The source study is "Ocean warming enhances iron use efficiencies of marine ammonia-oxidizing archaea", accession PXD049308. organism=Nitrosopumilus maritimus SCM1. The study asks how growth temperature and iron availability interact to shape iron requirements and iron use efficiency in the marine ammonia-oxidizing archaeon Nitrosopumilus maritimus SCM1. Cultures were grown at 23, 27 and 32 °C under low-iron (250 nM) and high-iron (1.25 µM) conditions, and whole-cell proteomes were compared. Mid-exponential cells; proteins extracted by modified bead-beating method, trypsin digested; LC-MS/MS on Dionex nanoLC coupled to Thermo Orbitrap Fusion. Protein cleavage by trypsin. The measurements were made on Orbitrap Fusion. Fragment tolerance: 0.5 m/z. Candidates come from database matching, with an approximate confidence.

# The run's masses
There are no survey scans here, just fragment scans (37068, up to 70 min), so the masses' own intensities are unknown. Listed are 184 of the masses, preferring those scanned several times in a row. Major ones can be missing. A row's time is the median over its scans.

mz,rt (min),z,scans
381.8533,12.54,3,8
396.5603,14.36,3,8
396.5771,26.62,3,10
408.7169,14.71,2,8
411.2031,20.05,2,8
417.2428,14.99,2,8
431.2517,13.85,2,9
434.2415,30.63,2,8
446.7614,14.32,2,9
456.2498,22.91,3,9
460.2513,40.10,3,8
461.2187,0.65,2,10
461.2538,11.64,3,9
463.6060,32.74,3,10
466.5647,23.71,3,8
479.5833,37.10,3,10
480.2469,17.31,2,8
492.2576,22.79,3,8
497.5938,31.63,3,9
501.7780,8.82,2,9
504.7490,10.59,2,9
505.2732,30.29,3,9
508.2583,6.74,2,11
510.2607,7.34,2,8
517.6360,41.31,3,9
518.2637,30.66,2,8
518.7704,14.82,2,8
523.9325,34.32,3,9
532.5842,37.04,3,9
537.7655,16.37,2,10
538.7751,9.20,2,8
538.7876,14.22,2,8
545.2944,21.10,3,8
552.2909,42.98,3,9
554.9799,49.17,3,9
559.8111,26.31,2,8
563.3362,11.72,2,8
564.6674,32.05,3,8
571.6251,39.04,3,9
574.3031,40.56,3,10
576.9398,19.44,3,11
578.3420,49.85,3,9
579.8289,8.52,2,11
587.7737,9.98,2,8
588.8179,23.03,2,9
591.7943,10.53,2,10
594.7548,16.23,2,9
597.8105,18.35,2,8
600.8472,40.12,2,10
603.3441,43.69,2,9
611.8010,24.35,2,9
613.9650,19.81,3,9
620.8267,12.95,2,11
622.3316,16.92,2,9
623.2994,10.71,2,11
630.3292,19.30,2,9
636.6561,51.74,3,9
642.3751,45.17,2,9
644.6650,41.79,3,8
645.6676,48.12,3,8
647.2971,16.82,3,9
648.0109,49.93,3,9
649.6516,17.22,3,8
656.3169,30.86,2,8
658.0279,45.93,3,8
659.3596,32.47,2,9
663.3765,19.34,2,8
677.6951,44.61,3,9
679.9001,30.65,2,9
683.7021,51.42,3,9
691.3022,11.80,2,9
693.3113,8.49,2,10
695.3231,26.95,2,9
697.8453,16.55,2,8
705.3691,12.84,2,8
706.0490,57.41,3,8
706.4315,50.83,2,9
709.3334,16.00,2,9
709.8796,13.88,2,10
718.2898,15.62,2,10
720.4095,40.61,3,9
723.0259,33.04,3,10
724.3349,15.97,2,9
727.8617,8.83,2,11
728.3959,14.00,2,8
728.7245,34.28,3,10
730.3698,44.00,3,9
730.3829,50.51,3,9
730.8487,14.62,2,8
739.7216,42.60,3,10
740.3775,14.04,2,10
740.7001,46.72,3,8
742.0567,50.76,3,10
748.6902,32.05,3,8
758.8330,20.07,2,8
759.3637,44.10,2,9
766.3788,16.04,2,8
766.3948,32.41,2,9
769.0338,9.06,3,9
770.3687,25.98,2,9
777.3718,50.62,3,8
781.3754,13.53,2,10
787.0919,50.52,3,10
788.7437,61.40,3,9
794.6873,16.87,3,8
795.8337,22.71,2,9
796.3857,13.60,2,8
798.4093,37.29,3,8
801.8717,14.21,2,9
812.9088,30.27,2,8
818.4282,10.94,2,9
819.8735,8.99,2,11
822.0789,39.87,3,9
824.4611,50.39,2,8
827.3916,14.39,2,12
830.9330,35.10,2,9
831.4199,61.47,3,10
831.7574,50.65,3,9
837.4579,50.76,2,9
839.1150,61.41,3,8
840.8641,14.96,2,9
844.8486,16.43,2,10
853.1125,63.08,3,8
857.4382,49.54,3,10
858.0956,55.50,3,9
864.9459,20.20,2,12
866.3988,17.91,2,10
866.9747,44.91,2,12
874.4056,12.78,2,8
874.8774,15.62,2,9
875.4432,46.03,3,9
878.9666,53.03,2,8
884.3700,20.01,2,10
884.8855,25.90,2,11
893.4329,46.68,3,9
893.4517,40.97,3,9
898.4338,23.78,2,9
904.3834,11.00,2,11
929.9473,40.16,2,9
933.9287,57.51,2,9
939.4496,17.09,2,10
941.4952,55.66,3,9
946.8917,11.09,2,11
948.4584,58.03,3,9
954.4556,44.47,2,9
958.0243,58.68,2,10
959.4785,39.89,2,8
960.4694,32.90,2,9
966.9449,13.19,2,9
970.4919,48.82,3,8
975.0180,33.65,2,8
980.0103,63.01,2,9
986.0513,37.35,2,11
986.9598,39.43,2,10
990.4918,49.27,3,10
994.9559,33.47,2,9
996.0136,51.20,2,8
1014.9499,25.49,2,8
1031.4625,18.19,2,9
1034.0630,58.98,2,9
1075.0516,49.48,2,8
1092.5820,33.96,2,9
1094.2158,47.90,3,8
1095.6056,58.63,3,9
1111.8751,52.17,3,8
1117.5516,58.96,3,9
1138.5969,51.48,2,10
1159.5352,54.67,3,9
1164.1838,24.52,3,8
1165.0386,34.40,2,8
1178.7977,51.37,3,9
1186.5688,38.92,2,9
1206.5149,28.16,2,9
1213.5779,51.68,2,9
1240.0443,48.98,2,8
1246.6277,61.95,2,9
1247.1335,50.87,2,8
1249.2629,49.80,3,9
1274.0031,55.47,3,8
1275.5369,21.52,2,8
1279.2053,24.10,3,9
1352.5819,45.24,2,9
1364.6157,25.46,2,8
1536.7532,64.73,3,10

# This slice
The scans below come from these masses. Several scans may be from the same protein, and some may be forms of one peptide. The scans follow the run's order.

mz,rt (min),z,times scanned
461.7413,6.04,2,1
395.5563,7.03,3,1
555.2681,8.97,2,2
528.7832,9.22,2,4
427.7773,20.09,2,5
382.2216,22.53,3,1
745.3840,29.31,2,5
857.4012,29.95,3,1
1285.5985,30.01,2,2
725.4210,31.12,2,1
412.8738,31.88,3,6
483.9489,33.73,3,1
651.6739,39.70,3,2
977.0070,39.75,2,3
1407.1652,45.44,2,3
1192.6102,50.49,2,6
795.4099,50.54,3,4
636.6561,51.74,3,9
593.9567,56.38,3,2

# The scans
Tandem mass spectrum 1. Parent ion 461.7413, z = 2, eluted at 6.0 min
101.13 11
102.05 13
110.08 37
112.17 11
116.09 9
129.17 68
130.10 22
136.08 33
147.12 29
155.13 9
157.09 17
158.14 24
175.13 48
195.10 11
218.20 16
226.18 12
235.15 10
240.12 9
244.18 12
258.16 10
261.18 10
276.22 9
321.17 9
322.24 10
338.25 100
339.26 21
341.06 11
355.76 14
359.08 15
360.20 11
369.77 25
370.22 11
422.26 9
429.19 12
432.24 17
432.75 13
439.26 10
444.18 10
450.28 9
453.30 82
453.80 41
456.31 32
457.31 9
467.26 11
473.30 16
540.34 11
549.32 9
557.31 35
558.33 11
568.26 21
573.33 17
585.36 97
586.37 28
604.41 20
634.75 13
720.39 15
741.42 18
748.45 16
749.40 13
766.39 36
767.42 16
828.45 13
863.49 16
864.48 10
Best candidate: RGIEEYR (almost certain, 99%)
Source protein: A-type ATP synthase subunit I (Nmar_1693, A9A2R2)
Labelled peaks: y_1 +R at 175.13, y_2 +Y at 338.25, y_3 +E at 467.26, y_6 +GIE at 766.39, b_4 at 456.31, b_5 +E at 585.36, b_6 +Y at 748.45, y_1-NH3 at 158.14, y_2-NH3 at 321.17, y_3-NH3 at 450.28, b_4-NH3 at 439.26, a_1 at 129.17, Imm-Y at 136.08, b_4 iso1 at 457.31, b_5 iso1 at 586.37, y_6 iso1 at 767.42

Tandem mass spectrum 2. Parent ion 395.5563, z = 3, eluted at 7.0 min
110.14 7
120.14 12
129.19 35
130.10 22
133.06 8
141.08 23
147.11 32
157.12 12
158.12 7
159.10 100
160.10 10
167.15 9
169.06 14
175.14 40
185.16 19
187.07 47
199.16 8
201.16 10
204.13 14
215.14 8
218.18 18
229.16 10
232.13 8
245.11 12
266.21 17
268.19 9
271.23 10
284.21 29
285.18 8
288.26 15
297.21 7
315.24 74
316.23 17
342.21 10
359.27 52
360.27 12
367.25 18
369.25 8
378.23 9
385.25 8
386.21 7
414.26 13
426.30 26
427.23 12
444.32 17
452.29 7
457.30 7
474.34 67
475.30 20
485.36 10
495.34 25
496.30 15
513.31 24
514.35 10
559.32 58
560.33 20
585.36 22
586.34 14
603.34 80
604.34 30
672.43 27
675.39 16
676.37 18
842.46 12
Best candidate: KTPSVIDEPAK (almost certain, 99%)
Source protein: A-type ATP synthase subunit I (Nmar_1693, A9A2R2)
Labelled peaks: y_1 +K at 147.11, y_2 +A at 218.18, y_3 +P at 315.24, y_4 +E at 444.32, y_5 +D at 559.32, y_6 +I at 672.43, b_4 at 414.26, b_5 +V at 513.31, y_1-H2O at 129.19, y_2-NH3 at 201.16, y_3-H2O at 297.21, y_4-H2O at 426.30, b_5-H2O at 495.34, b_5 iso1 at 514.35, y_5 iso1 at 560.33

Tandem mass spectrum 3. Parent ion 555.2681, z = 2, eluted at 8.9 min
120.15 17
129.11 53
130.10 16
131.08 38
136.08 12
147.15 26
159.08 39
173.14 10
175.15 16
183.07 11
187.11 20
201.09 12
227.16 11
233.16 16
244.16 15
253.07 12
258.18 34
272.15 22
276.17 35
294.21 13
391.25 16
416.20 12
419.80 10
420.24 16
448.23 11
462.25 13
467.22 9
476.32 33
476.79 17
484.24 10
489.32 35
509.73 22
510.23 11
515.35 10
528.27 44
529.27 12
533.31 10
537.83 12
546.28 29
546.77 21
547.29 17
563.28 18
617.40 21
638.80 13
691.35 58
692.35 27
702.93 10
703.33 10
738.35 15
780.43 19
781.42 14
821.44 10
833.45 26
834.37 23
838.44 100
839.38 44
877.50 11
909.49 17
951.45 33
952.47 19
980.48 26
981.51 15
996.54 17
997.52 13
Best candidate: SAIFYHDEK (almost certain, 99%)
Source protein: Peptide methionine sulfoxide reductase MsrA (msrA, A9A3F9)
Labelled peaks: y_1 +K at 147.15, y_2 +E at 276.17, y_3 +D at 391.25, y_4 +H at 528.27, y_5 +Y at 691.35, y_6 +F at 838.44, y_6(2+) at 419.80, y_7 +I at 951.45, y_7(2+) at 476.32, b_2 +SA at 159.08, b_3 +I at 272.15, y_1-H2O at 129.11, y_2-H2O at 258.18, y_4-H2O at 510.23, a_2 at 131.08, a_3 at 244.16, prec-H2O(2+) at 546.28, Imm-F at 120.15, Imm-Y at 136.08, y_4 iso1 at 529.27, y_5 iso1 at 692.35, y_6 iso1 at 839.38, y_7 iso1 at 952.47

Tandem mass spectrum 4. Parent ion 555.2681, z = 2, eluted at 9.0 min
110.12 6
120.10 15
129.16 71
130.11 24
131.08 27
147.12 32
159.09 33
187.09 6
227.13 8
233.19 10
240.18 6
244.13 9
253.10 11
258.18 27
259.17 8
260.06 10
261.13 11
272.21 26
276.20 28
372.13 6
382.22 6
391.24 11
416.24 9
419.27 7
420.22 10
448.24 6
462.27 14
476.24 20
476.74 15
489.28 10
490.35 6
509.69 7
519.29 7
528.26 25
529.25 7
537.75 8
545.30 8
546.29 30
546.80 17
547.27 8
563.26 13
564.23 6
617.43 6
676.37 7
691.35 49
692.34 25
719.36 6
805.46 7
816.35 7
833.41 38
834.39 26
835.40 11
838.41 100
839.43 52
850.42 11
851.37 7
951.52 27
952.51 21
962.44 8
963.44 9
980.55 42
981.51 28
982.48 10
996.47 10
The same precursor as scan 3 and at about the same time. The peaks in common include scan 3's y_1, y_2, y_3, y_4, y_5, y_6, y_7 and y_7(2+).
Best candidate: SAIFYHDEK (almost certain, 99%)
Source protein: Peptide methionine sulfoxide reductase MsrA (msrA, A9A3F9)
Labelled peaks: y_1 +K at 147.12, y_2 +E at 276.20, y_3 +D at 391.24, y_4 +H at 528.26, y_5 +Y at 691.35, y_6 +F at 838.41, y_7 +I at 951.52, y_7(2+) at 476.24, b_2 +SA at 159.09, b_3 +I at 272.21, b_4 +F at 419.27, b_6 +YH at 719.36, b_8 +DE at 963.44, y_1-H2O at 129.16, y_2-H2O at 258.18, b_7-H2O at 816.35, a_2 at 131.08, a_3 at 244.13, prec-H2O(2+) at 546.29, Imm-H at 110.12, Imm-F at 120.10, y_4 iso1 at 529.25, y_5 iso1 at 692.34, y_6 iso1 at 839.43, y_7 iso1 at 952.51

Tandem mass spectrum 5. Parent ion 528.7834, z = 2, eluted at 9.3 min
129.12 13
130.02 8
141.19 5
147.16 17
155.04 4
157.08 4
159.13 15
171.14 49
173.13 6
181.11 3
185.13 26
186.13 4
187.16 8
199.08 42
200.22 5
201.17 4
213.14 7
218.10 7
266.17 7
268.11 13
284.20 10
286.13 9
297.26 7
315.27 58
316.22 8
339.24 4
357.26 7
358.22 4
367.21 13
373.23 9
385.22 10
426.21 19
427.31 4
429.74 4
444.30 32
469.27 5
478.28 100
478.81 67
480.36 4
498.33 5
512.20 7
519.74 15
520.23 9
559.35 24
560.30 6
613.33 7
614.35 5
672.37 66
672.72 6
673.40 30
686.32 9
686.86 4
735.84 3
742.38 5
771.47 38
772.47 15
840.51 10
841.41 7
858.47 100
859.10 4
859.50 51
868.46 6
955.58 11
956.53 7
Compared with scan 2, the neutral mass is about 128.09 Da lighter. The peaks in common include scan 2's y_1, y_2, y_3, y_4, y_5 and y_6. Moved by the same mass: that scan's b_4 to 286.13 (b_3 here), b_5 to 385.22 (b_4 here).
Best candidate: TPSVIDEPAK (almost certain, 99%)
Source protein: A-type ATP synthase subunit I (Nmar_1693, A9A2R2)
Labelled peaks: y_1 +K at 147.16, y_2 +A at 218.10, y_3 +P at 315.27, y_4 +E at 444.30, y_5 +D at 559.35, y_6 +I at 672.37, y_7 +V at 771.47, y_8 +S at 858.47, y_8(2+) at 429.74, y_9 +P at 955.58, y_9(2+) at 478.28, b_2 +TP at 199.08, b_3 +S at 286.13, b_4 +V at 385.22, b_5 +I at 498.33, b_6 +D at 613.33, b_7 +E at 742.38, y_1-H2O at 129.12, y_3-H2O at 297.26, y_4-H2O at 426.21, y_8-H2O at 840.51, b_2-H2O at 181.11, b_3-H2O at 268.11, b_4-H2O at 367.21, b_5-H2O at 480.36, a_2 at 171.14, a_4 at 357.26, prec-H2O(2+) at 519.74, y_5 iso1 at 560.30, y_7 iso1 at 772.47, y_9 iso1 at 956.53

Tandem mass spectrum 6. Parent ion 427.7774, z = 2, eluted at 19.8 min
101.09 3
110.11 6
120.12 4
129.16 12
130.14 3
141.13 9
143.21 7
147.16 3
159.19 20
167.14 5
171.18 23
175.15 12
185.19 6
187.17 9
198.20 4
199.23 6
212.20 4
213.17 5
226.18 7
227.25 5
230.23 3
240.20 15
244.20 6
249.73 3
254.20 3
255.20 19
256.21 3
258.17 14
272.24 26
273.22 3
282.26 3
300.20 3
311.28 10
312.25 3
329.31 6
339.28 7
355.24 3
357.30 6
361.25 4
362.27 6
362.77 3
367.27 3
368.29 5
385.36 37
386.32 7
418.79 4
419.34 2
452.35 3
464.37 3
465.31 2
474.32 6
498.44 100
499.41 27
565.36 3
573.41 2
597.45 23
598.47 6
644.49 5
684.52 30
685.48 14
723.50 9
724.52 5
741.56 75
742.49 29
Best candidate: LGSVILPR (almost certain, 99%)
Source protein: A-type ATP synthase subunit I (Nmar_1693, A9A2R2)
Labelled peaks: y_1 +R at 175.15, y_2 +P at 272.24, y_3 +L at 385.36, y_4 +I at 498.44, y_5 +V at 597.45, y_6 +S at 684.52, y_7 +G at 741.56, b_2 +LG at 171.18, b_3 +S at 258.17, b_4 +V at 357.30, y_2-H2O at 254.20, y_2-NH3 at 255.20, y_3-H2O at 367.27, y_3-NH3 at 368.29, y_7-H2O at 723.50, b_3-H2O at 240.20, b_4-H2O at 339.28, b_5-H2O at 452.35, b_6-H2O at 565.36, a_2 at 143.21, a_3 at 230.23, a_4 at 329.31, y_3 iso1 at 386.32, y_4 iso1 at 499.41, y_5 iso1 at 598.47, y_6 iso1 at 685.48, y_7 iso1 at 742.49

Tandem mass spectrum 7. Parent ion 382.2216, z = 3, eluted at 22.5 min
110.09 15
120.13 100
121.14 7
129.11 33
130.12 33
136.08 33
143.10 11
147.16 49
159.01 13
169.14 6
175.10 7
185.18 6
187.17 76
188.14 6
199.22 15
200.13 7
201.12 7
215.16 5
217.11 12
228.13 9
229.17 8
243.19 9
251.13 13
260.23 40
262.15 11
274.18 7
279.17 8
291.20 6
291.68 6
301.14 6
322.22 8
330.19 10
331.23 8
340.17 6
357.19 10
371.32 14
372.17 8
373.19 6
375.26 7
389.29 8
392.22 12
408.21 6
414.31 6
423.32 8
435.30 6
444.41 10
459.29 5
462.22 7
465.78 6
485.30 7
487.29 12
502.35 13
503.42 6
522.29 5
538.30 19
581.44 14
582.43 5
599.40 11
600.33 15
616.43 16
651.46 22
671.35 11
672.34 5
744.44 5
Best candidate: TLDAYHLALK (highly likely, 90%) or VDDSLLLLEK (less likely, 10%)
Source protein: Glutamate-1-semialdehyde 2,1-aminomutase (hemL, A9A1A0)
Labelled peaks for the leading candidate: y_1 +K at 147.16, y_2 +L at 260.23, y_4 +LA at 444.41, y_5 +H at 581.44, y_5(2+) at 291.20, y_6 +Y at 744.44, y_8(2+) +DA at 465.78, y_9(2+) +L at 522.29, b_2 +TL at 215.16, b_3 +D at 330.19, y_1-H2O at 129.11, y_2-NH3 at 243.19, a_2 at 187.17, Imm-H at 110.09, Imm-Y at 136.08, y_5 iso1 at 582.43

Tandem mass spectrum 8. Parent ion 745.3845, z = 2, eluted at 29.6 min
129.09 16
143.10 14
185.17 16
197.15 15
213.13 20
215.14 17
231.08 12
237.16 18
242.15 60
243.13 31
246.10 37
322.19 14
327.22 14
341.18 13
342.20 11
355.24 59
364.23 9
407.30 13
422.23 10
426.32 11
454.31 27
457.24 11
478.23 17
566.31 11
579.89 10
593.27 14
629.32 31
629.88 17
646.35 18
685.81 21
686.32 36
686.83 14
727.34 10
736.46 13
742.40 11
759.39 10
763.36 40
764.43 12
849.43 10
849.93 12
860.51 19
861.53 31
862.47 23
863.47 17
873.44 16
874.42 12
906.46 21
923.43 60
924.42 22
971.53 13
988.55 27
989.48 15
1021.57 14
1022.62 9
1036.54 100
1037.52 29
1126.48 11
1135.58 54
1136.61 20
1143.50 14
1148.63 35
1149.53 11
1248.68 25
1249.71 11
Best candidate: AAVLVIC(+57.02)GIDDSEK (almost certain, 99%)
Source protein: A-type ATP synthase subunit I (Nmar_1693, A9A2R2)
Labelled peaks: y_4 at 478.23, y_5 +D at 593.27, y_7 +GI at 763.36, y_8 +C(+57.02) at 923.43, y_9 +I at 1036.54, y_10 +V at 1135.58, y_11 +L at 1248.68, b_2 +AA at 143.10, b_3 +V at 242.15, b_4 +L at 355.24, b_5 +V at 454.31, b_7 +IC(+57.02) at 727.34, y_1-H2O at 129.09, a_4 at 327.22, a_5 at 426.32, prec-H2O(2+) at 736.46, y_7 iso1 at 764.43, y_8 iso1 at 924.42, y_9 iso1 at 1037.52, y_10 iso1 at 1136.61, y_11 iso1 at 1249.71

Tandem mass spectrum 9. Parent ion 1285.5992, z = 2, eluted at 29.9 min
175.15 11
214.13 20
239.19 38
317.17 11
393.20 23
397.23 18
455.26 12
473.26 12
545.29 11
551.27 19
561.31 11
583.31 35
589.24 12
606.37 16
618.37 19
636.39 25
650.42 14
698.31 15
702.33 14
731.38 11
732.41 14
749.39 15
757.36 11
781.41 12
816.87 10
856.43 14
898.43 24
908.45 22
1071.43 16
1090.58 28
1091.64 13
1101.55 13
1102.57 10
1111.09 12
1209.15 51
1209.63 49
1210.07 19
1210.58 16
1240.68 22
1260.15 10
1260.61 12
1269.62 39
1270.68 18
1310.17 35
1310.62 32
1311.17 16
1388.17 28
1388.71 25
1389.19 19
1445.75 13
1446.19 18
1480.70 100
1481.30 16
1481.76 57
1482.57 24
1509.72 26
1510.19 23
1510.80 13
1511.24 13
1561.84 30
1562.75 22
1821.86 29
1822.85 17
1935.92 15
Best candidate: STQVGYIGGNLPNPTYEEVC(+57.02)TDR (almost certain, 99%)
Source protein: Peptide methionine sulfoxide reductase MsrA (msrA, A9A3F9)
Labelled peaks: y_1 +R at 175.15, y_4 +C(+57.02)TD at 551.27, y_5 +V at 650.42, y_7 +EE at 908.45, y_8 +Y at 1071.43, y_10 +PT at 1269.62, y_12 +PN at 1480.70, y_16 at 1821.86, b_3 +STQ at 317.17, b_5 +VG at 473.26, b_6 +Y at 636.39, b_7 +I at 749.39, b_11 at 1090.58, b_5-H2O at 455.26, b_6-H2O at 618.37, b_7-H2O at 731.38, b_7-NH3 at 732.41, b_11 iso1 at 1091.64, y_10 iso1 at 1270.68, y_16 iso1 at 1822.85

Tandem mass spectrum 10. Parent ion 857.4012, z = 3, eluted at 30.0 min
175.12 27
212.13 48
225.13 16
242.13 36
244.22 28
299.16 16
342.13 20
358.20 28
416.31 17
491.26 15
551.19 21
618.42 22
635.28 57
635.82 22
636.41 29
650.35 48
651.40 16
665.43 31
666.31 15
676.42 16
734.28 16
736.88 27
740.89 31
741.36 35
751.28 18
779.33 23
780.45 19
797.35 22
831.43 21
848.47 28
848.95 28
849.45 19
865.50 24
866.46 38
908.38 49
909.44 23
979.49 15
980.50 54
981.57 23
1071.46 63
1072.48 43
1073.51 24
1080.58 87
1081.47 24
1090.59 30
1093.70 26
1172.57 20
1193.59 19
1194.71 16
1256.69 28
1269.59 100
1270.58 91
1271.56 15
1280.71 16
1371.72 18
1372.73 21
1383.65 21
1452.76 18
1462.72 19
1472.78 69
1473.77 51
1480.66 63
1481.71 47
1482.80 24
Same neutral mass as scan 9, in a different charge state and at about the same time. The peaks in common include scan 9's y_1, y_4, y_5, y_7, y_8, y_10 and y_12.
Best candidate: STQVGYIGGNLPNPTYEEVC(+57.02)TDR (almost certain, 99%)
Source protein: Peptide methionine sulfoxide reductase MsrA (msrA, A9A3F9)
Labelled peaks: y_1 +R at 175.12, y_4 +C(+57.02)TD at 551.19, y_5 +V at 650.35, y_6 +E at 779.33, y_7 +E at 908.38, y_8 +Y at 1071.46, y_9 +T at 1172.57, y_10 +P at 1269.59, y_10(2+) at 635.28, y_11 +N at 1383.65, y_12 +P at 1480.66, y_12(2+) at 740.89, y_13(2+) +L at 797.35, b_4 at 416.31, b_3-H2O at 299.16, b_11 or b_20(2+) at 1090.59, y_7 iso1 at 909.44, y_8 iso1 at 1072.48, y_10 iso1 at 1270.58, y_12 iso1 at 1481.71

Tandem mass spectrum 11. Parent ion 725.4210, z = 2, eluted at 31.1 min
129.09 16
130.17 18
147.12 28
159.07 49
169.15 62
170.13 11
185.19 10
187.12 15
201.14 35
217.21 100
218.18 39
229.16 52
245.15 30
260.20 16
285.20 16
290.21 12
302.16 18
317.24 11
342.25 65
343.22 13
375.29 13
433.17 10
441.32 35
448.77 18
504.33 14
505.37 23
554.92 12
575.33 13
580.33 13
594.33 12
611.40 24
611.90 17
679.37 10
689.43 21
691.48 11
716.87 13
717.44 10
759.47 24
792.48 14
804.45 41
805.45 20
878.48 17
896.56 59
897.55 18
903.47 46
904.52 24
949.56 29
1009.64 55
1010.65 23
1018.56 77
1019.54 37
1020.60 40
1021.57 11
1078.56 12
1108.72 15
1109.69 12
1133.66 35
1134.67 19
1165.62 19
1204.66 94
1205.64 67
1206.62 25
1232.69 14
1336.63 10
Best candidate: DILVLHEEALVAK (almost certain, 99%)
Source protein: A-type ATP synthase subunit I (Nmar_1693, A9A2R2)
Labelled peaks: y_1 +K at 147.12, y_3 +VA at 317.24, y_7 at 759.47, y_8 +H at 896.56, y_8(2+) at 448.77, y_9 +L at 1009.64, y_9(2+) at 505.37, y_10 +V at 1108.72, y_10(2+) at 554.92, y_11(2+) +L at 611.40, b_2 +DI at 229.16, b_3 +L at 342.25, b_4 +V at 441.32, b_6 +LH at 691.48, b_8 +EE at 949.56, b_9 +A at 1020.60, b_10 +L at 1133.66, b_11 +V at 1232.69, y_1-H2O at 129.09, y_1-NH3 at 130.17, y_8-H2O at 878.48, a_2 at 201.14, a_7 at 792.48, y_8 iso1 at 897.55, y_9 iso1 at 1010.65, b_9 iso1 at 1021.57, y_10 iso1 at 1109.69, b_10 iso1 at 1134.67

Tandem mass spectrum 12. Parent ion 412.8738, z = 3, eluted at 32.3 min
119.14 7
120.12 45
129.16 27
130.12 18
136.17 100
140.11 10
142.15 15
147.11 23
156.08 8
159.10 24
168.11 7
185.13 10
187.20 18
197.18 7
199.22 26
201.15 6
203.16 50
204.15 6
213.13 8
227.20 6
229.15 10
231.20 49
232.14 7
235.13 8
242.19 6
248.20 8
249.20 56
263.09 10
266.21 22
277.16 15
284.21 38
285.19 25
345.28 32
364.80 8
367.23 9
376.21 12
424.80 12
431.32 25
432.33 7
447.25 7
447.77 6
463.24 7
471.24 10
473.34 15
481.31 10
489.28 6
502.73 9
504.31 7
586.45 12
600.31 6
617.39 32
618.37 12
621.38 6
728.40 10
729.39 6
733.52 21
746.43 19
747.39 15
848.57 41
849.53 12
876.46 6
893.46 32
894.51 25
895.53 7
Best candidate: LTEFEWFHK (almost certain, 99%)
Source protein: A-type ATP synthase subunit I (Nmar_1693, A9A2R2)
Labelled peaks: y_1 +K at 147.11, y_2 +H at 284.21, y_3 +F at 431.32, y_4 +W at 617.39, y_5 +E at 746.43, y_6 +F at 893.46, y_6(2+) at 447.25, y_1-H2O at 129.16, y_2-H2O at 266.21, y_4-NH3 at 600.31, y_5-H2O at 728.40, y_5-H2O(2+) at 364.80, y_6-NH3 at 876.46, y_7-H2O(2+) at 502.73, b_2-H2O at 197.18, a_2 at 187.20, Imm-F at 120.12, Imm-W at 159.10, y_3 iso1 at 432.33, y_4 iso1 at 618.37

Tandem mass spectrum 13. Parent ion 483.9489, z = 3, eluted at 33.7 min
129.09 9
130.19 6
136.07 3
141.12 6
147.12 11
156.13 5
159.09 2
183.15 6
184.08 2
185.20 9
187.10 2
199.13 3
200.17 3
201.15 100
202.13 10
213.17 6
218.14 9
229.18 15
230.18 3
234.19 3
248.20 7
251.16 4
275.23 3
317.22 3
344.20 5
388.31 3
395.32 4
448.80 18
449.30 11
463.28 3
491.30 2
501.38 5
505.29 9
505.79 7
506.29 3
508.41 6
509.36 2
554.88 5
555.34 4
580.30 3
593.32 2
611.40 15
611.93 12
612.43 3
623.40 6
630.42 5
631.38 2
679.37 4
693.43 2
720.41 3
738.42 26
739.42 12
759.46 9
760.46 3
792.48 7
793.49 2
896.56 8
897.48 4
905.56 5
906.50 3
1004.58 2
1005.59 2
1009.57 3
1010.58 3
Same neutral mass as scan 11, in a different charge state, but 3 min later. Shared peaks include that scan's y_3, y_7, y_8, y_8(2+), y_9, y_9(2+), y_10(2+) and y_11(2+).
Best candidate: DILVLHEEALVAK (almost certain, 99%)
Source protein: A-type ATP synthase subunit I (Nmar_1693, A9A2R2)
Labelled peaks: y_1 +K at 147.12, y_2 +A at 218.14, y_3 +V at 317.22, y_3(2+) at 159.09, y_5 +AL at 501.38, y_5(2+) at 251.16, y_6 +E at 630.42, y_7 +E at 759.46, y_8 +H at 896.56, y_8(2+) at 448.80, y_9 +L at 1009.57, y_9(2+) at 505.29, y_10(2+) +V at 554.88, y_11(2+) +L at 611.40, b_2 +DI at 229.18, y_1-H2O at 129.09, y_2-H2O at 200.17, a_2 at 201.15, y_6 iso1 at 631.38, y_7 iso1 at 760.46, y_8 iso1 at 897.48

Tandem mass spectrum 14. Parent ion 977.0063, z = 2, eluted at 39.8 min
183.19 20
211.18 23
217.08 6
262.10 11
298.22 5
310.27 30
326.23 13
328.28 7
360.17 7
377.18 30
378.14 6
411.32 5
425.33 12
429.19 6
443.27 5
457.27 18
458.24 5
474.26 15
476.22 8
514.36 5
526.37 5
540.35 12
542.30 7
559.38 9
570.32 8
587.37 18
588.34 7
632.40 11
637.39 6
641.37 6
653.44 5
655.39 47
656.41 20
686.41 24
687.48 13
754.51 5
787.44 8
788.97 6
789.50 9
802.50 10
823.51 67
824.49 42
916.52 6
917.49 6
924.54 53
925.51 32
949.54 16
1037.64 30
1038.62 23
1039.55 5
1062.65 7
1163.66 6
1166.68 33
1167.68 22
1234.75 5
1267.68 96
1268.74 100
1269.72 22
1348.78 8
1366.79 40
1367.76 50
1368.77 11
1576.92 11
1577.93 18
Best candidate: FNDPIVTEITPAPTFYK (almost certain, 99%)
Source protein: Peptide methionine sulfoxide reductase MsrA (msrA, A9A3F9)
Labelled peaks: y_2 +YK at 310.27, y_5 +PTF at 655.39, y_7 +PA at 823.51, y_8 +T at 924.54, y_9 +I at 1037.64, y_10 +E at 1166.68, y_11 +T at 1267.68, y_12 +V at 1366.79, y_14 +PI at 1576.92, y_14(2+) at 788.97, b_2 +FN at 262.10, b_3 +D at 377.18, b_4 +P at 474.26, b_5 +I at 587.37, b_6 +V at 686.41, b_7 +T at 787.44, b_8 +E at 916.52, y_4-H2O at 540.35, y_5-H2O at 637.39, y_12-H2O at 1348.78, b_3-NH3 at 360.17, b_5-NH3 at 570.32, a_5 at 559.38, a_13 at 1367.76, y_3 or b_4-NH3 at 457.27, b_3 iso1 at 378.14, b_5 iso1 at 588.34, y_5 iso1 at 656.41, b_6 iso1 at 687.48, y_7 iso1 at 824.49, y_8 iso1 at 925.51, y_9 iso1 at 1038.62, y_10 iso1 at 1167.68

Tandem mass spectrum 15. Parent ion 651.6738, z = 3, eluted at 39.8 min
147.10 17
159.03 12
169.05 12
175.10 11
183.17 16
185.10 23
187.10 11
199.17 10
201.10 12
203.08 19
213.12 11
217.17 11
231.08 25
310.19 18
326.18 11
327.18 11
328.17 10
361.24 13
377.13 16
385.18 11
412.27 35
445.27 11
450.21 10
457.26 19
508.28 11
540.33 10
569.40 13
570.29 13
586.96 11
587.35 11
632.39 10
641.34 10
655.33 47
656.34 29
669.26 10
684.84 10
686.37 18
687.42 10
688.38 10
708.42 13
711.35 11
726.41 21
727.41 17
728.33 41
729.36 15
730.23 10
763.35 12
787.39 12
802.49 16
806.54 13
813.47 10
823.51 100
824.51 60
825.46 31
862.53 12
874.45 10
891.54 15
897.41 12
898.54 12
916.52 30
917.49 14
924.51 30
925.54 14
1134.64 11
Same neutral mass as scan 14, in a different charge state and at about the same time. Shared peaks include scan 14's b_5, b_6, b_7, b_8, y_2, y_5, y_7 and y_8.
Best candidate: FNDPIVTEITPAPTFYK (almost certain, 99%)
Source protein: Peptide methionine sulfoxide reductase MsrA (msrA, A9A3F9)
Labelled peaks: y_1 +K at 147.10, y_2 +Y at 310.19, y_3 +F at 457.26, y_5 +PT at 655.33, y_6 +A at 726.41, y_7 +P at 823.51, y_7(2+) at 412.27, y_8 +T at 924.51, b_3 +FND at 377.13, b_5 +PI at 587.35, b_6 +V at 686.37, b_7 +T at 787.39, b_8 +E at 916.52, y_4-H2O at 540.33, y_6-H2O at 708.42, b_15-H2O(2+) at 813.47, b_6 iso1 at 687.42, y_7 iso1 at 824.51, b_8 iso1 at 917.49, y_8 iso1 at 925.54

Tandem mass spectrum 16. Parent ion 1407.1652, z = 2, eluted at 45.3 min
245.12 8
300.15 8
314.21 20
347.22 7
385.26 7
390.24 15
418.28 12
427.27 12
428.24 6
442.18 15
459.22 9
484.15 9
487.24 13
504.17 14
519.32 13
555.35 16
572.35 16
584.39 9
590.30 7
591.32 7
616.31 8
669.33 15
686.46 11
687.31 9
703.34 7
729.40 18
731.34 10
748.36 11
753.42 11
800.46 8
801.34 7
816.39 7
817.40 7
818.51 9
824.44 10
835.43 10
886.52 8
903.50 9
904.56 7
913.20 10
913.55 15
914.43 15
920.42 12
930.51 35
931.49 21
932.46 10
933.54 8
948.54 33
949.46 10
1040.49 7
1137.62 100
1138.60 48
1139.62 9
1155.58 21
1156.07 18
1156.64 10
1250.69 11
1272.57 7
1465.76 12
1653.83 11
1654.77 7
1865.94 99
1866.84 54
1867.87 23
Best candidate: GFNANPFSIPDGMSQIPSEAYATAEAK (almost certain, 99%)
Source protein: A-type ATP synthase subunit I (Nmar_1693, A9A2R2)
Labelled peaks: y_3 +EAK at 347.22, y_4 +A at 418.28, y_5 +T at 519.32, y_6 +A at 590.30, y_7 +Y at 753.42, y_8 +A at 824.44, y_10 +SE at 1040.49, y_11 +P at 1137.62, y_12 +I at 1250.69, y_14 +SQ at 1465.76, y_16 +GM at 1653.83, y_18 +PD at 1865.94, y_22(2+) at 1155.58, b_4 at 390.24, b_5 +N at 504.17, b_7 +PF at 748.36, b_8 +S at 835.43, b_9 +I at 948.54, y_6-H2O at 572.35, b_5-NH3 at 487.24, b_6-NH3 at 584.39, b_7-NH3 at 731.34, b_8-H2O at 817.40, b_9-H2O at 930.51, a_9 at 920.42, b_8-NH3 or y_16-H2O(2+) at 818.51, b_9 iso1 at 949.46, y_11 iso1 at 1138.60, y_16 iso1 at 1654.77, y_18 iso1 at 1866.84

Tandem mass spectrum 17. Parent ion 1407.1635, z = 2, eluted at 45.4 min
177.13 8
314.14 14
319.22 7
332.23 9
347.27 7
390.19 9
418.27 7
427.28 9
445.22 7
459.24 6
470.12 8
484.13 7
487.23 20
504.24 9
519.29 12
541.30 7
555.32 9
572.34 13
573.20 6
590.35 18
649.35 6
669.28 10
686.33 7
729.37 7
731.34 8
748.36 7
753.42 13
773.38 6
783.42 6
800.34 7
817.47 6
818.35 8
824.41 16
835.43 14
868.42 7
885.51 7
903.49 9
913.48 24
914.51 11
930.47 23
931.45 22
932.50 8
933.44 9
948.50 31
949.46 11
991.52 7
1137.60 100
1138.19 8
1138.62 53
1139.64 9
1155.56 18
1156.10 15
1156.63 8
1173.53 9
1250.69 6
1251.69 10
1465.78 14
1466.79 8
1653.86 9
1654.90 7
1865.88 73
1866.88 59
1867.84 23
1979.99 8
The same precursor as scan 16 and at about the same time. The peaks in common include that scan's y_7, y_8, y_11, y_12, y_14, y_16, y_18 and y_22(2+).
Best candidate: GFNANPFSIPDGMSQIPSEAYATAEAK (almost certain, 99%)
Source protein: A-type ATP synthase subunit I (Nmar_1693, A9A2R2)
Labelled peaks: y_3 +EAK at 347.27, y_4 +A at 418.27, y_5 +T at 519.29, y_6 +A at 590.35, y_7 +Y at 753.42, y_8 +A at 824.41, y_11 +PSE at 1137.60, y_12 +I at 1250.69, y_14 +SQ at 1465.78, y_16 +GM at 1653.86, y_18 +PD at 1865.88, y_18(2+) at 933.44, y_22(2+) at 1155.56, b_3 +GFN at 319.22, b_4 +A at 390.19, b_5 +N at 504.24, b_7 +PF at 748.36, b_8 +S at 835.43, b_9 +I at 948.50, y_6-H2O at 572.34, b_5-NH3 at 487.23, b_7-NH3 at 731.34, b_8-H2O at 817.47, b_8-NH3 at 818.35, b_9-H2O at 930.47, a_2 at 177.13, y_6-H2O iso1 at 573.20, b_9 iso1 at 949.46, y_14 iso1 at 1466.79, y_16 iso1 at 1654.90, y_18 iso1 at 1866.88

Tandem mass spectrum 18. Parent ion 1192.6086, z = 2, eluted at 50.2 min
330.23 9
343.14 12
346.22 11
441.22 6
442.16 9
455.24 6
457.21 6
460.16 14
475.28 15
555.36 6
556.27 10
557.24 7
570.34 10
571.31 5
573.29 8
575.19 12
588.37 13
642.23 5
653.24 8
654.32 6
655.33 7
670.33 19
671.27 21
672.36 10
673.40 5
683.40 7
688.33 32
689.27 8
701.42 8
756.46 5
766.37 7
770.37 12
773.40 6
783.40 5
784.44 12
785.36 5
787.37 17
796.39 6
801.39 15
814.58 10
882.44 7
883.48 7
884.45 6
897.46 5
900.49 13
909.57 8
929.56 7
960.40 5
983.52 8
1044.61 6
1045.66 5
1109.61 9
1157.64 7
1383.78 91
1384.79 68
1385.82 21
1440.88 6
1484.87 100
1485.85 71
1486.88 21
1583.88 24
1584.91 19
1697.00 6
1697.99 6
Best candidate: IDTENDLVTPEIDDLLLEAQK (almost certain, 99%)
Source protein: A-type ATP synthase subunit I (Nmar_1693, A9A2R2)
Labelled peaks: y_3 +AQK at 346.22, y_4 +E at 475.28, y_5 +L at 588.37, y_6 +L at 701.42, y_7 +L at 814.58, y_8 +D at 929.56, y_9 +D at 1044.61, y_10 +I at 1157.64, y_12 +PE at 1383.78, y_13 +T at 1484.87, y_14 +V at 1583.88, y_15 +L at 1697.00, b_3 +IDT at 330.23, b_5 +EN at 573.29, b_6 +D at 688.33, b_7 +L at 801.39, b_8 +V at 900.49, y_4-H2O at 457.21, b_4-H2O at 441.22, b_5-H2O at 555.36, b_5-NH3 at 556.27, b_6-H2O at 670.33, b_6-NH3 at 671.27, b_7-H2O at 783.40, b_7-NH3 at 784.44, b_8-H2O at 882.44, b_8-NH3 at 883.48, b_9-H2O at 983.52, a_7 at 773.40, y_5-H2O or y_10-H2O(2+) at 570.34, b_6-NH3 iso1 at 672.36, b_6 iso1 at 689.27, b_7-NH3 iso1 at 785.36, y_12 iso1 at 1384.79, y_13 iso1 at 1485.85, y_14 iso1 at 1584.91, y_15 iso1 at 1697.99

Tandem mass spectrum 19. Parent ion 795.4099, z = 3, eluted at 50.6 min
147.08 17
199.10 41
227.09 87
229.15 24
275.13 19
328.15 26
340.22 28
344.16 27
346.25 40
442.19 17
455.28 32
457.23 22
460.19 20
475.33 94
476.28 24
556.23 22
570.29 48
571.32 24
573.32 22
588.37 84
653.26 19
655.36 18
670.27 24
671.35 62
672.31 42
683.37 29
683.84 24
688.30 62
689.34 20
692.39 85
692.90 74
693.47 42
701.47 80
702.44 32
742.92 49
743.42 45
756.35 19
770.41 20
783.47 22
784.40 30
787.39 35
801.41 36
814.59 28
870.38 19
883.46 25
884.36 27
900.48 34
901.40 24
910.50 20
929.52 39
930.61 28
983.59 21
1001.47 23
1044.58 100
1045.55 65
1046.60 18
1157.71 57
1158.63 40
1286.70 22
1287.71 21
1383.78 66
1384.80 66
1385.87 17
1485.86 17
The same neutral mass as scan 18, in a different charge state and at about the same time. The peaks in common include scan 18's y_4, y_5, y_6, y_7, y_8, y_9, y_10 and y_12.
Best candidate: IDTENDLVTPEIDDLLLEAQK (almost certain, 99%)
Source protein: A-type ATP synthase subunit I (Nmar_1693, A9A2R2)
Labelled peaks: y_1 +K at 147.08, y_2 +Q at 275.13, y_3 +A at 346.25, y_4 +E at 475.33, y_5 +L at 588.37, y_6 +L at 701.47, y_7 +L at 814.59, y_8 +D at 929.52, y_9 +D at 1044.58, y_10 +I at 1157.71, y_11 +E at 1286.70, y_12 +P at 1383.78, y_12(2+) at 692.39, y_13(2+) +T at 742.92, b_2 +ID at 229.15, b_5 +TEN at 573.32, b_6 +D at 688.30, b_7 +L at 801.41, b_8 +V at 900.48, b_9 +T at 1001.47, y_3-H2O at 328.15, y_4-H2O at 457.23, b_5-NH3 at 556.23, b_6-H2O at 670.27, b_7-NH3 at 784.40, b_8-NH3 at 883.46, b_9-H2O at 983.59, y_12-H2O(2+) or y_6-H2O at 683.37, b_7-H2O or y_14-H2O(2+) at 783.47, y_4 iso1 at 476.28, b_6 iso1 at 689.34, y_6 iso1 at 702.44, b_8 iso1 at 901.40, y_8 iso1 at 930.61, y_9 iso1 at 1045.55, y_10 iso1 at 1158.63, y_11 iso1 at 1287.71, y_12 iso1 at 1384.80

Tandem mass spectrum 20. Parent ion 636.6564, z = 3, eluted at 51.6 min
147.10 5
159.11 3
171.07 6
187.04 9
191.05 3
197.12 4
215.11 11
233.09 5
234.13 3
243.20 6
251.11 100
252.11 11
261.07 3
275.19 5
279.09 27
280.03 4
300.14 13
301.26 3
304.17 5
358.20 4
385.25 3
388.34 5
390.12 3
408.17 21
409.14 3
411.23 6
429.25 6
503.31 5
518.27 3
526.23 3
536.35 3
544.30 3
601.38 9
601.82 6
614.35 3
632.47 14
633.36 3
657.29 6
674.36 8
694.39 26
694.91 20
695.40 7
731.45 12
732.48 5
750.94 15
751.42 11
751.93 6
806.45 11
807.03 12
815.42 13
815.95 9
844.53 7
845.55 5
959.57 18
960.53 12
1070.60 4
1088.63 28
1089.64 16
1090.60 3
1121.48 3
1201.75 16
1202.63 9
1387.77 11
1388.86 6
Best candidate: DYEIGEIEDLVEDLKK (almost certain, 99%)
Source protein: A-type ATP synthase subunit I (Nmar_1693, A9A2R2)
Labelled peaks: y_1 +K at 147.10, y_2 +K at 275.19, y_3 +L at 388.34, y_4 +D at 503.31, y_5 +E at 632.47, y_6 +V at 731.45, y_7 +L at 844.53, y_8 +D at 959.57, y_9 +E at 1088.63, y_10 +I at 1201.75, y_10(2+) at 601.38, y_12 +GE at 1387.77, y_13(2+) +I at 750.94, y_14(2+) +E at 815.42, b_2 +DY at 279.09, b_3 +E at 408.17, y_5-H2O at 614.35, y_9-H2O at 1070.60, y_14-H2O(2+) at 806.45, b_3-H2O at 390.12, a_2 at 251.11, y_12(2+) or b_12-H2O(2+) at 694.39, b_3 iso1 at 409.14, y_5 iso1 at 633.36, y_6 iso1 at 732.48, y_8 iso1 at 960.53, y_9 iso1 at 1089.64, y_10 iso1 at 1202.63, y_12 iso1 at 1388.86

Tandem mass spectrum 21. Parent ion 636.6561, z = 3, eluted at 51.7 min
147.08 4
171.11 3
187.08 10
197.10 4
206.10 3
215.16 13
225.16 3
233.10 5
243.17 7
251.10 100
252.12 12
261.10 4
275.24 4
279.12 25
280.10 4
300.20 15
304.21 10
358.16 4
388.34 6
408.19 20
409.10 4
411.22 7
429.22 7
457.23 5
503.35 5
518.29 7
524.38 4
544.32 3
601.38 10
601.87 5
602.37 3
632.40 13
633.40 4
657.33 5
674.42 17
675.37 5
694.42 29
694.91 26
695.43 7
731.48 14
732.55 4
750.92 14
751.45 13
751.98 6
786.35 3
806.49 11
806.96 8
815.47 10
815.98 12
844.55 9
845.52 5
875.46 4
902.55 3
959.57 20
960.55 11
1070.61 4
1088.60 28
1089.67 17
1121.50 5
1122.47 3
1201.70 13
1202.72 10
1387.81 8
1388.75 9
Same precursor as scan 20 and at about the same time. Recurring here: scan 20's y_7, y_8, y_9, y_10, y_10(2+), y_12, y_13(2+) and y_14(2+).
Best candidate: DYEIGEIEDLVEDLKK (almost certain, 99%)
Source protein: A-type ATP synthase subunit I (Nmar_1693, A9A2R2)
Labelled peaks: y_1 +K at 147.08, y_2 +K at 275.24, y_3 +L at 388.34, y_4 +D at 503.35, y_5 +E at 632.40, y_6 +V at 731.48, y_7 +L at 844.55, y_8 +D at 959.57, y_9 +E at 1088.60, y_10 +I at 1201.70, y_10(2+) at 601.38, y_12 +GE at 1387.81, y_13(2+) +I at 750.92, y_14(2+) +E at 815.47, b_2 +DY at 279.12, b_3 +E at 408.19, y_9-H2O at 1070.61, y_14-H2O(2+) at 806.49, a_2 at 251.10, y_12(2+) or b_12-H2O(2+) at 694.42, b_3 iso1 at 409.10, y_5 iso1 at 633.40, y_6 iso1 at 732.55, y_7 iso1 at 845.52, y_8 iso1 at 960.55, y_9 iso1 at 1089.67, y_10 iso1 at 1202.72

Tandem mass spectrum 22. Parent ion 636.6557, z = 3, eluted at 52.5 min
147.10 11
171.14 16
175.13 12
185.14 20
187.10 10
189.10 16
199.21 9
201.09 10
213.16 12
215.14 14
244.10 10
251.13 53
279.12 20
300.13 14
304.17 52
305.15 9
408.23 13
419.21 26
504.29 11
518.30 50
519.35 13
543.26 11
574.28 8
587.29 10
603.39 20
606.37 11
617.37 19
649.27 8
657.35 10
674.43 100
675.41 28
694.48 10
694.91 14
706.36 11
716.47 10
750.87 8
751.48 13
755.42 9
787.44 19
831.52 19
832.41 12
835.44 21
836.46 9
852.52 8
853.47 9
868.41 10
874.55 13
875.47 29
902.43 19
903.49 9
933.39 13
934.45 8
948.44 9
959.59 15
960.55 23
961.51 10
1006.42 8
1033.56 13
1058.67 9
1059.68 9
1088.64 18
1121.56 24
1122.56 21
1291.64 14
Best candidate: KDYEIGEIEDLVEDLK (almost certain, 99%)
Source protein: A-type ATP synthase subunit I (Nmar_1693, A9A2R2)
Labelled peaks: y_1 +K at 147.10, y_4 +EDL at 504.29, y_5 +V at 603.39, y_6 +L at 716.47, y_7 +D at 831.52, y_8 +E at 960.55, y_13(2+) at 751.48, b_2 +KD at 244.10, b_5 +YEI at 649.27, b_6 +G at 706.36, b_7 +E at 835.44, b_8 +I at 948.44, b_4-H2O at 518.30, b_4-H2O iso1 at 519.35, y_7 iso1 at 832.41, b_7 iso1 at 836.46, y_8 iso1 at 961.51

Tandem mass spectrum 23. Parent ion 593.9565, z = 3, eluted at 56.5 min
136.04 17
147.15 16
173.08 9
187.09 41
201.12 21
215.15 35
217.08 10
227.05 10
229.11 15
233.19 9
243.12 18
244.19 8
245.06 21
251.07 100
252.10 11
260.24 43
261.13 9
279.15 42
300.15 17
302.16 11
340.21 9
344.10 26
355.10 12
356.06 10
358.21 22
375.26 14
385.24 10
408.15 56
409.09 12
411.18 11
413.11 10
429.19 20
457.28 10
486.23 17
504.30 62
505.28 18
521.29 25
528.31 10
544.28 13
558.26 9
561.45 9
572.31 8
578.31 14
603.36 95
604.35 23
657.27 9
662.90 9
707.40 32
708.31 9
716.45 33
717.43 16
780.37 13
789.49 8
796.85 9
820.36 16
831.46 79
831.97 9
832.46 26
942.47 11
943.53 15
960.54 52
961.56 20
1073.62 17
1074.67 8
Against scan 22, the neutral mass is about 128.10 Da lighter. The peaks in common include scan 22's y_1, y_4, y_5, y_6, y_7 and y_8. Moved by the same mass: that scan's b_5 to 521.29 (b_4 here), b_6 to 578.31 (b_5 here), b_7 to 707.40 (b_6 here), b_8 to 820.36 (b_7 here).
Best candidate: DYEIGEIEDLVEDLK (almost certain, 99%)
Source protein: A-type ATP synthase subunit I (Nmar_1693, A9A2R2)
Labelled peaks: y_1 +K at 147.15, y_2 +L at 260.24, y_3 +D at 375.26, y_4 +E at 504.30, y_5 +V at 603.36, y_6 +L at 716.45, y_7 +D at 831.46, y_8 +E at 960.54, y_9 +I at 1073.62, b_2 +DY at 279.15, b_3 +E at 408.15, b_4 +I at 521.29, b_5 +G at 578.31, b_6 +E at 707.40, b_7 +I at 820.36, b_7(2+) at 411.18, y_3-NH3 at 358.21, y_8-NH3 at 943.53, a_2 at 251.07, Imm-Y at 136.04, b_3 iso1 at 409.09, y_4 iso1 at 505.28, y_5 iso1 at 604.35, b_6 iso1 at 708.31, y_6 iso1 at 717.43, y_8 iso1 at 961.56, y_9 iso1 at 1074.67

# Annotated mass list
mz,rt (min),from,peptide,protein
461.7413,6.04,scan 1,RGIEEYR,A-type ATP synthase subunit I (A9A2R2)
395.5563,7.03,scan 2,KTPSVIDEPAK,A-type ATP synthase subunit I (A9A2R2)
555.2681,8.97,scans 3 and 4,SAIFYHDEK,msrA
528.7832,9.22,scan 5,TPSVIDEPAK,A-type ATP synthase subunit I (A9A2R2)
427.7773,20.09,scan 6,LGSVILPR,A-type ATP synthase subunit I (A9A2R2)
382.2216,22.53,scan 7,TLDAYHLALK,hemL
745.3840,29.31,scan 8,AAVLVIC(+57.02)GIDDSEK,A-type ATP synthase subunit I (A9A2R2)
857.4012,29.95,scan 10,STQVGYIGGNLPNPTYEEVC(+57.02)TDR,msrA
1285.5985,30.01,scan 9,STQVGYIGGNLPNPTYEEVC(+57.02)TDR,msrA
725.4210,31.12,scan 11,DILVLHEEALVAK,A-type ATP synthase subunit I (A9A2R2)
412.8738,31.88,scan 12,LTEFEWFHK,A-type ATP synthase subunit I (A9A2R2)
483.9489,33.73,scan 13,DILVLHEEALVAK,A-type ATP synthase subunit I (A9A2R2)
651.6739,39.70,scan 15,FNDPIVTEITPAPTFYK,msrA
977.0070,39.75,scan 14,FNDPIVTEITPAPTFYK,msrA
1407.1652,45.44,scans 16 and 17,GFNANPFSIPDGMSQIPSEAYATAEAK,A-type ATP synthase subunit I (A9A2R2)
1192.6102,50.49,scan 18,IDTENDLVTPEIDDLLLEAQK,A-type ATP synthase subunit I (A9A2R2)
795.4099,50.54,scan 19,IDTENDLVTPEIDDLLLEAQK,A-type ATP synthase subunit I (A9A2R2)
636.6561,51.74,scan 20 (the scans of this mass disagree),DYEIGEIEDLVEDLKK,A-type ATP synthase subunit I (A9A2R2)
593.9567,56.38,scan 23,DYEIGEIEDLVEDLK,A-type ATP synthase subunit I (A9A2R2)

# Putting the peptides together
- Scans 1, 2, 5, 6, 8, 11, 12, 13, 16, 17, 18, 19, 20, 21, 22 and 23: 12 peptides of A-type ATP synthase subunit I (Nmar_1693, A9A2R2). These scans cover residues 8-15, 25-54, 87-114, 124-130, 190-203, 210-236 and 261-273 of its 699 residues.
- Scans 3, 4, 9, 10, 14 and 15: 3 peptides of Peptide methionine sulfoxide reductase MsrA (msrA, A9A3F9). These scans cover residues 25-47, 94-102 and 120-136 of its 150 residues.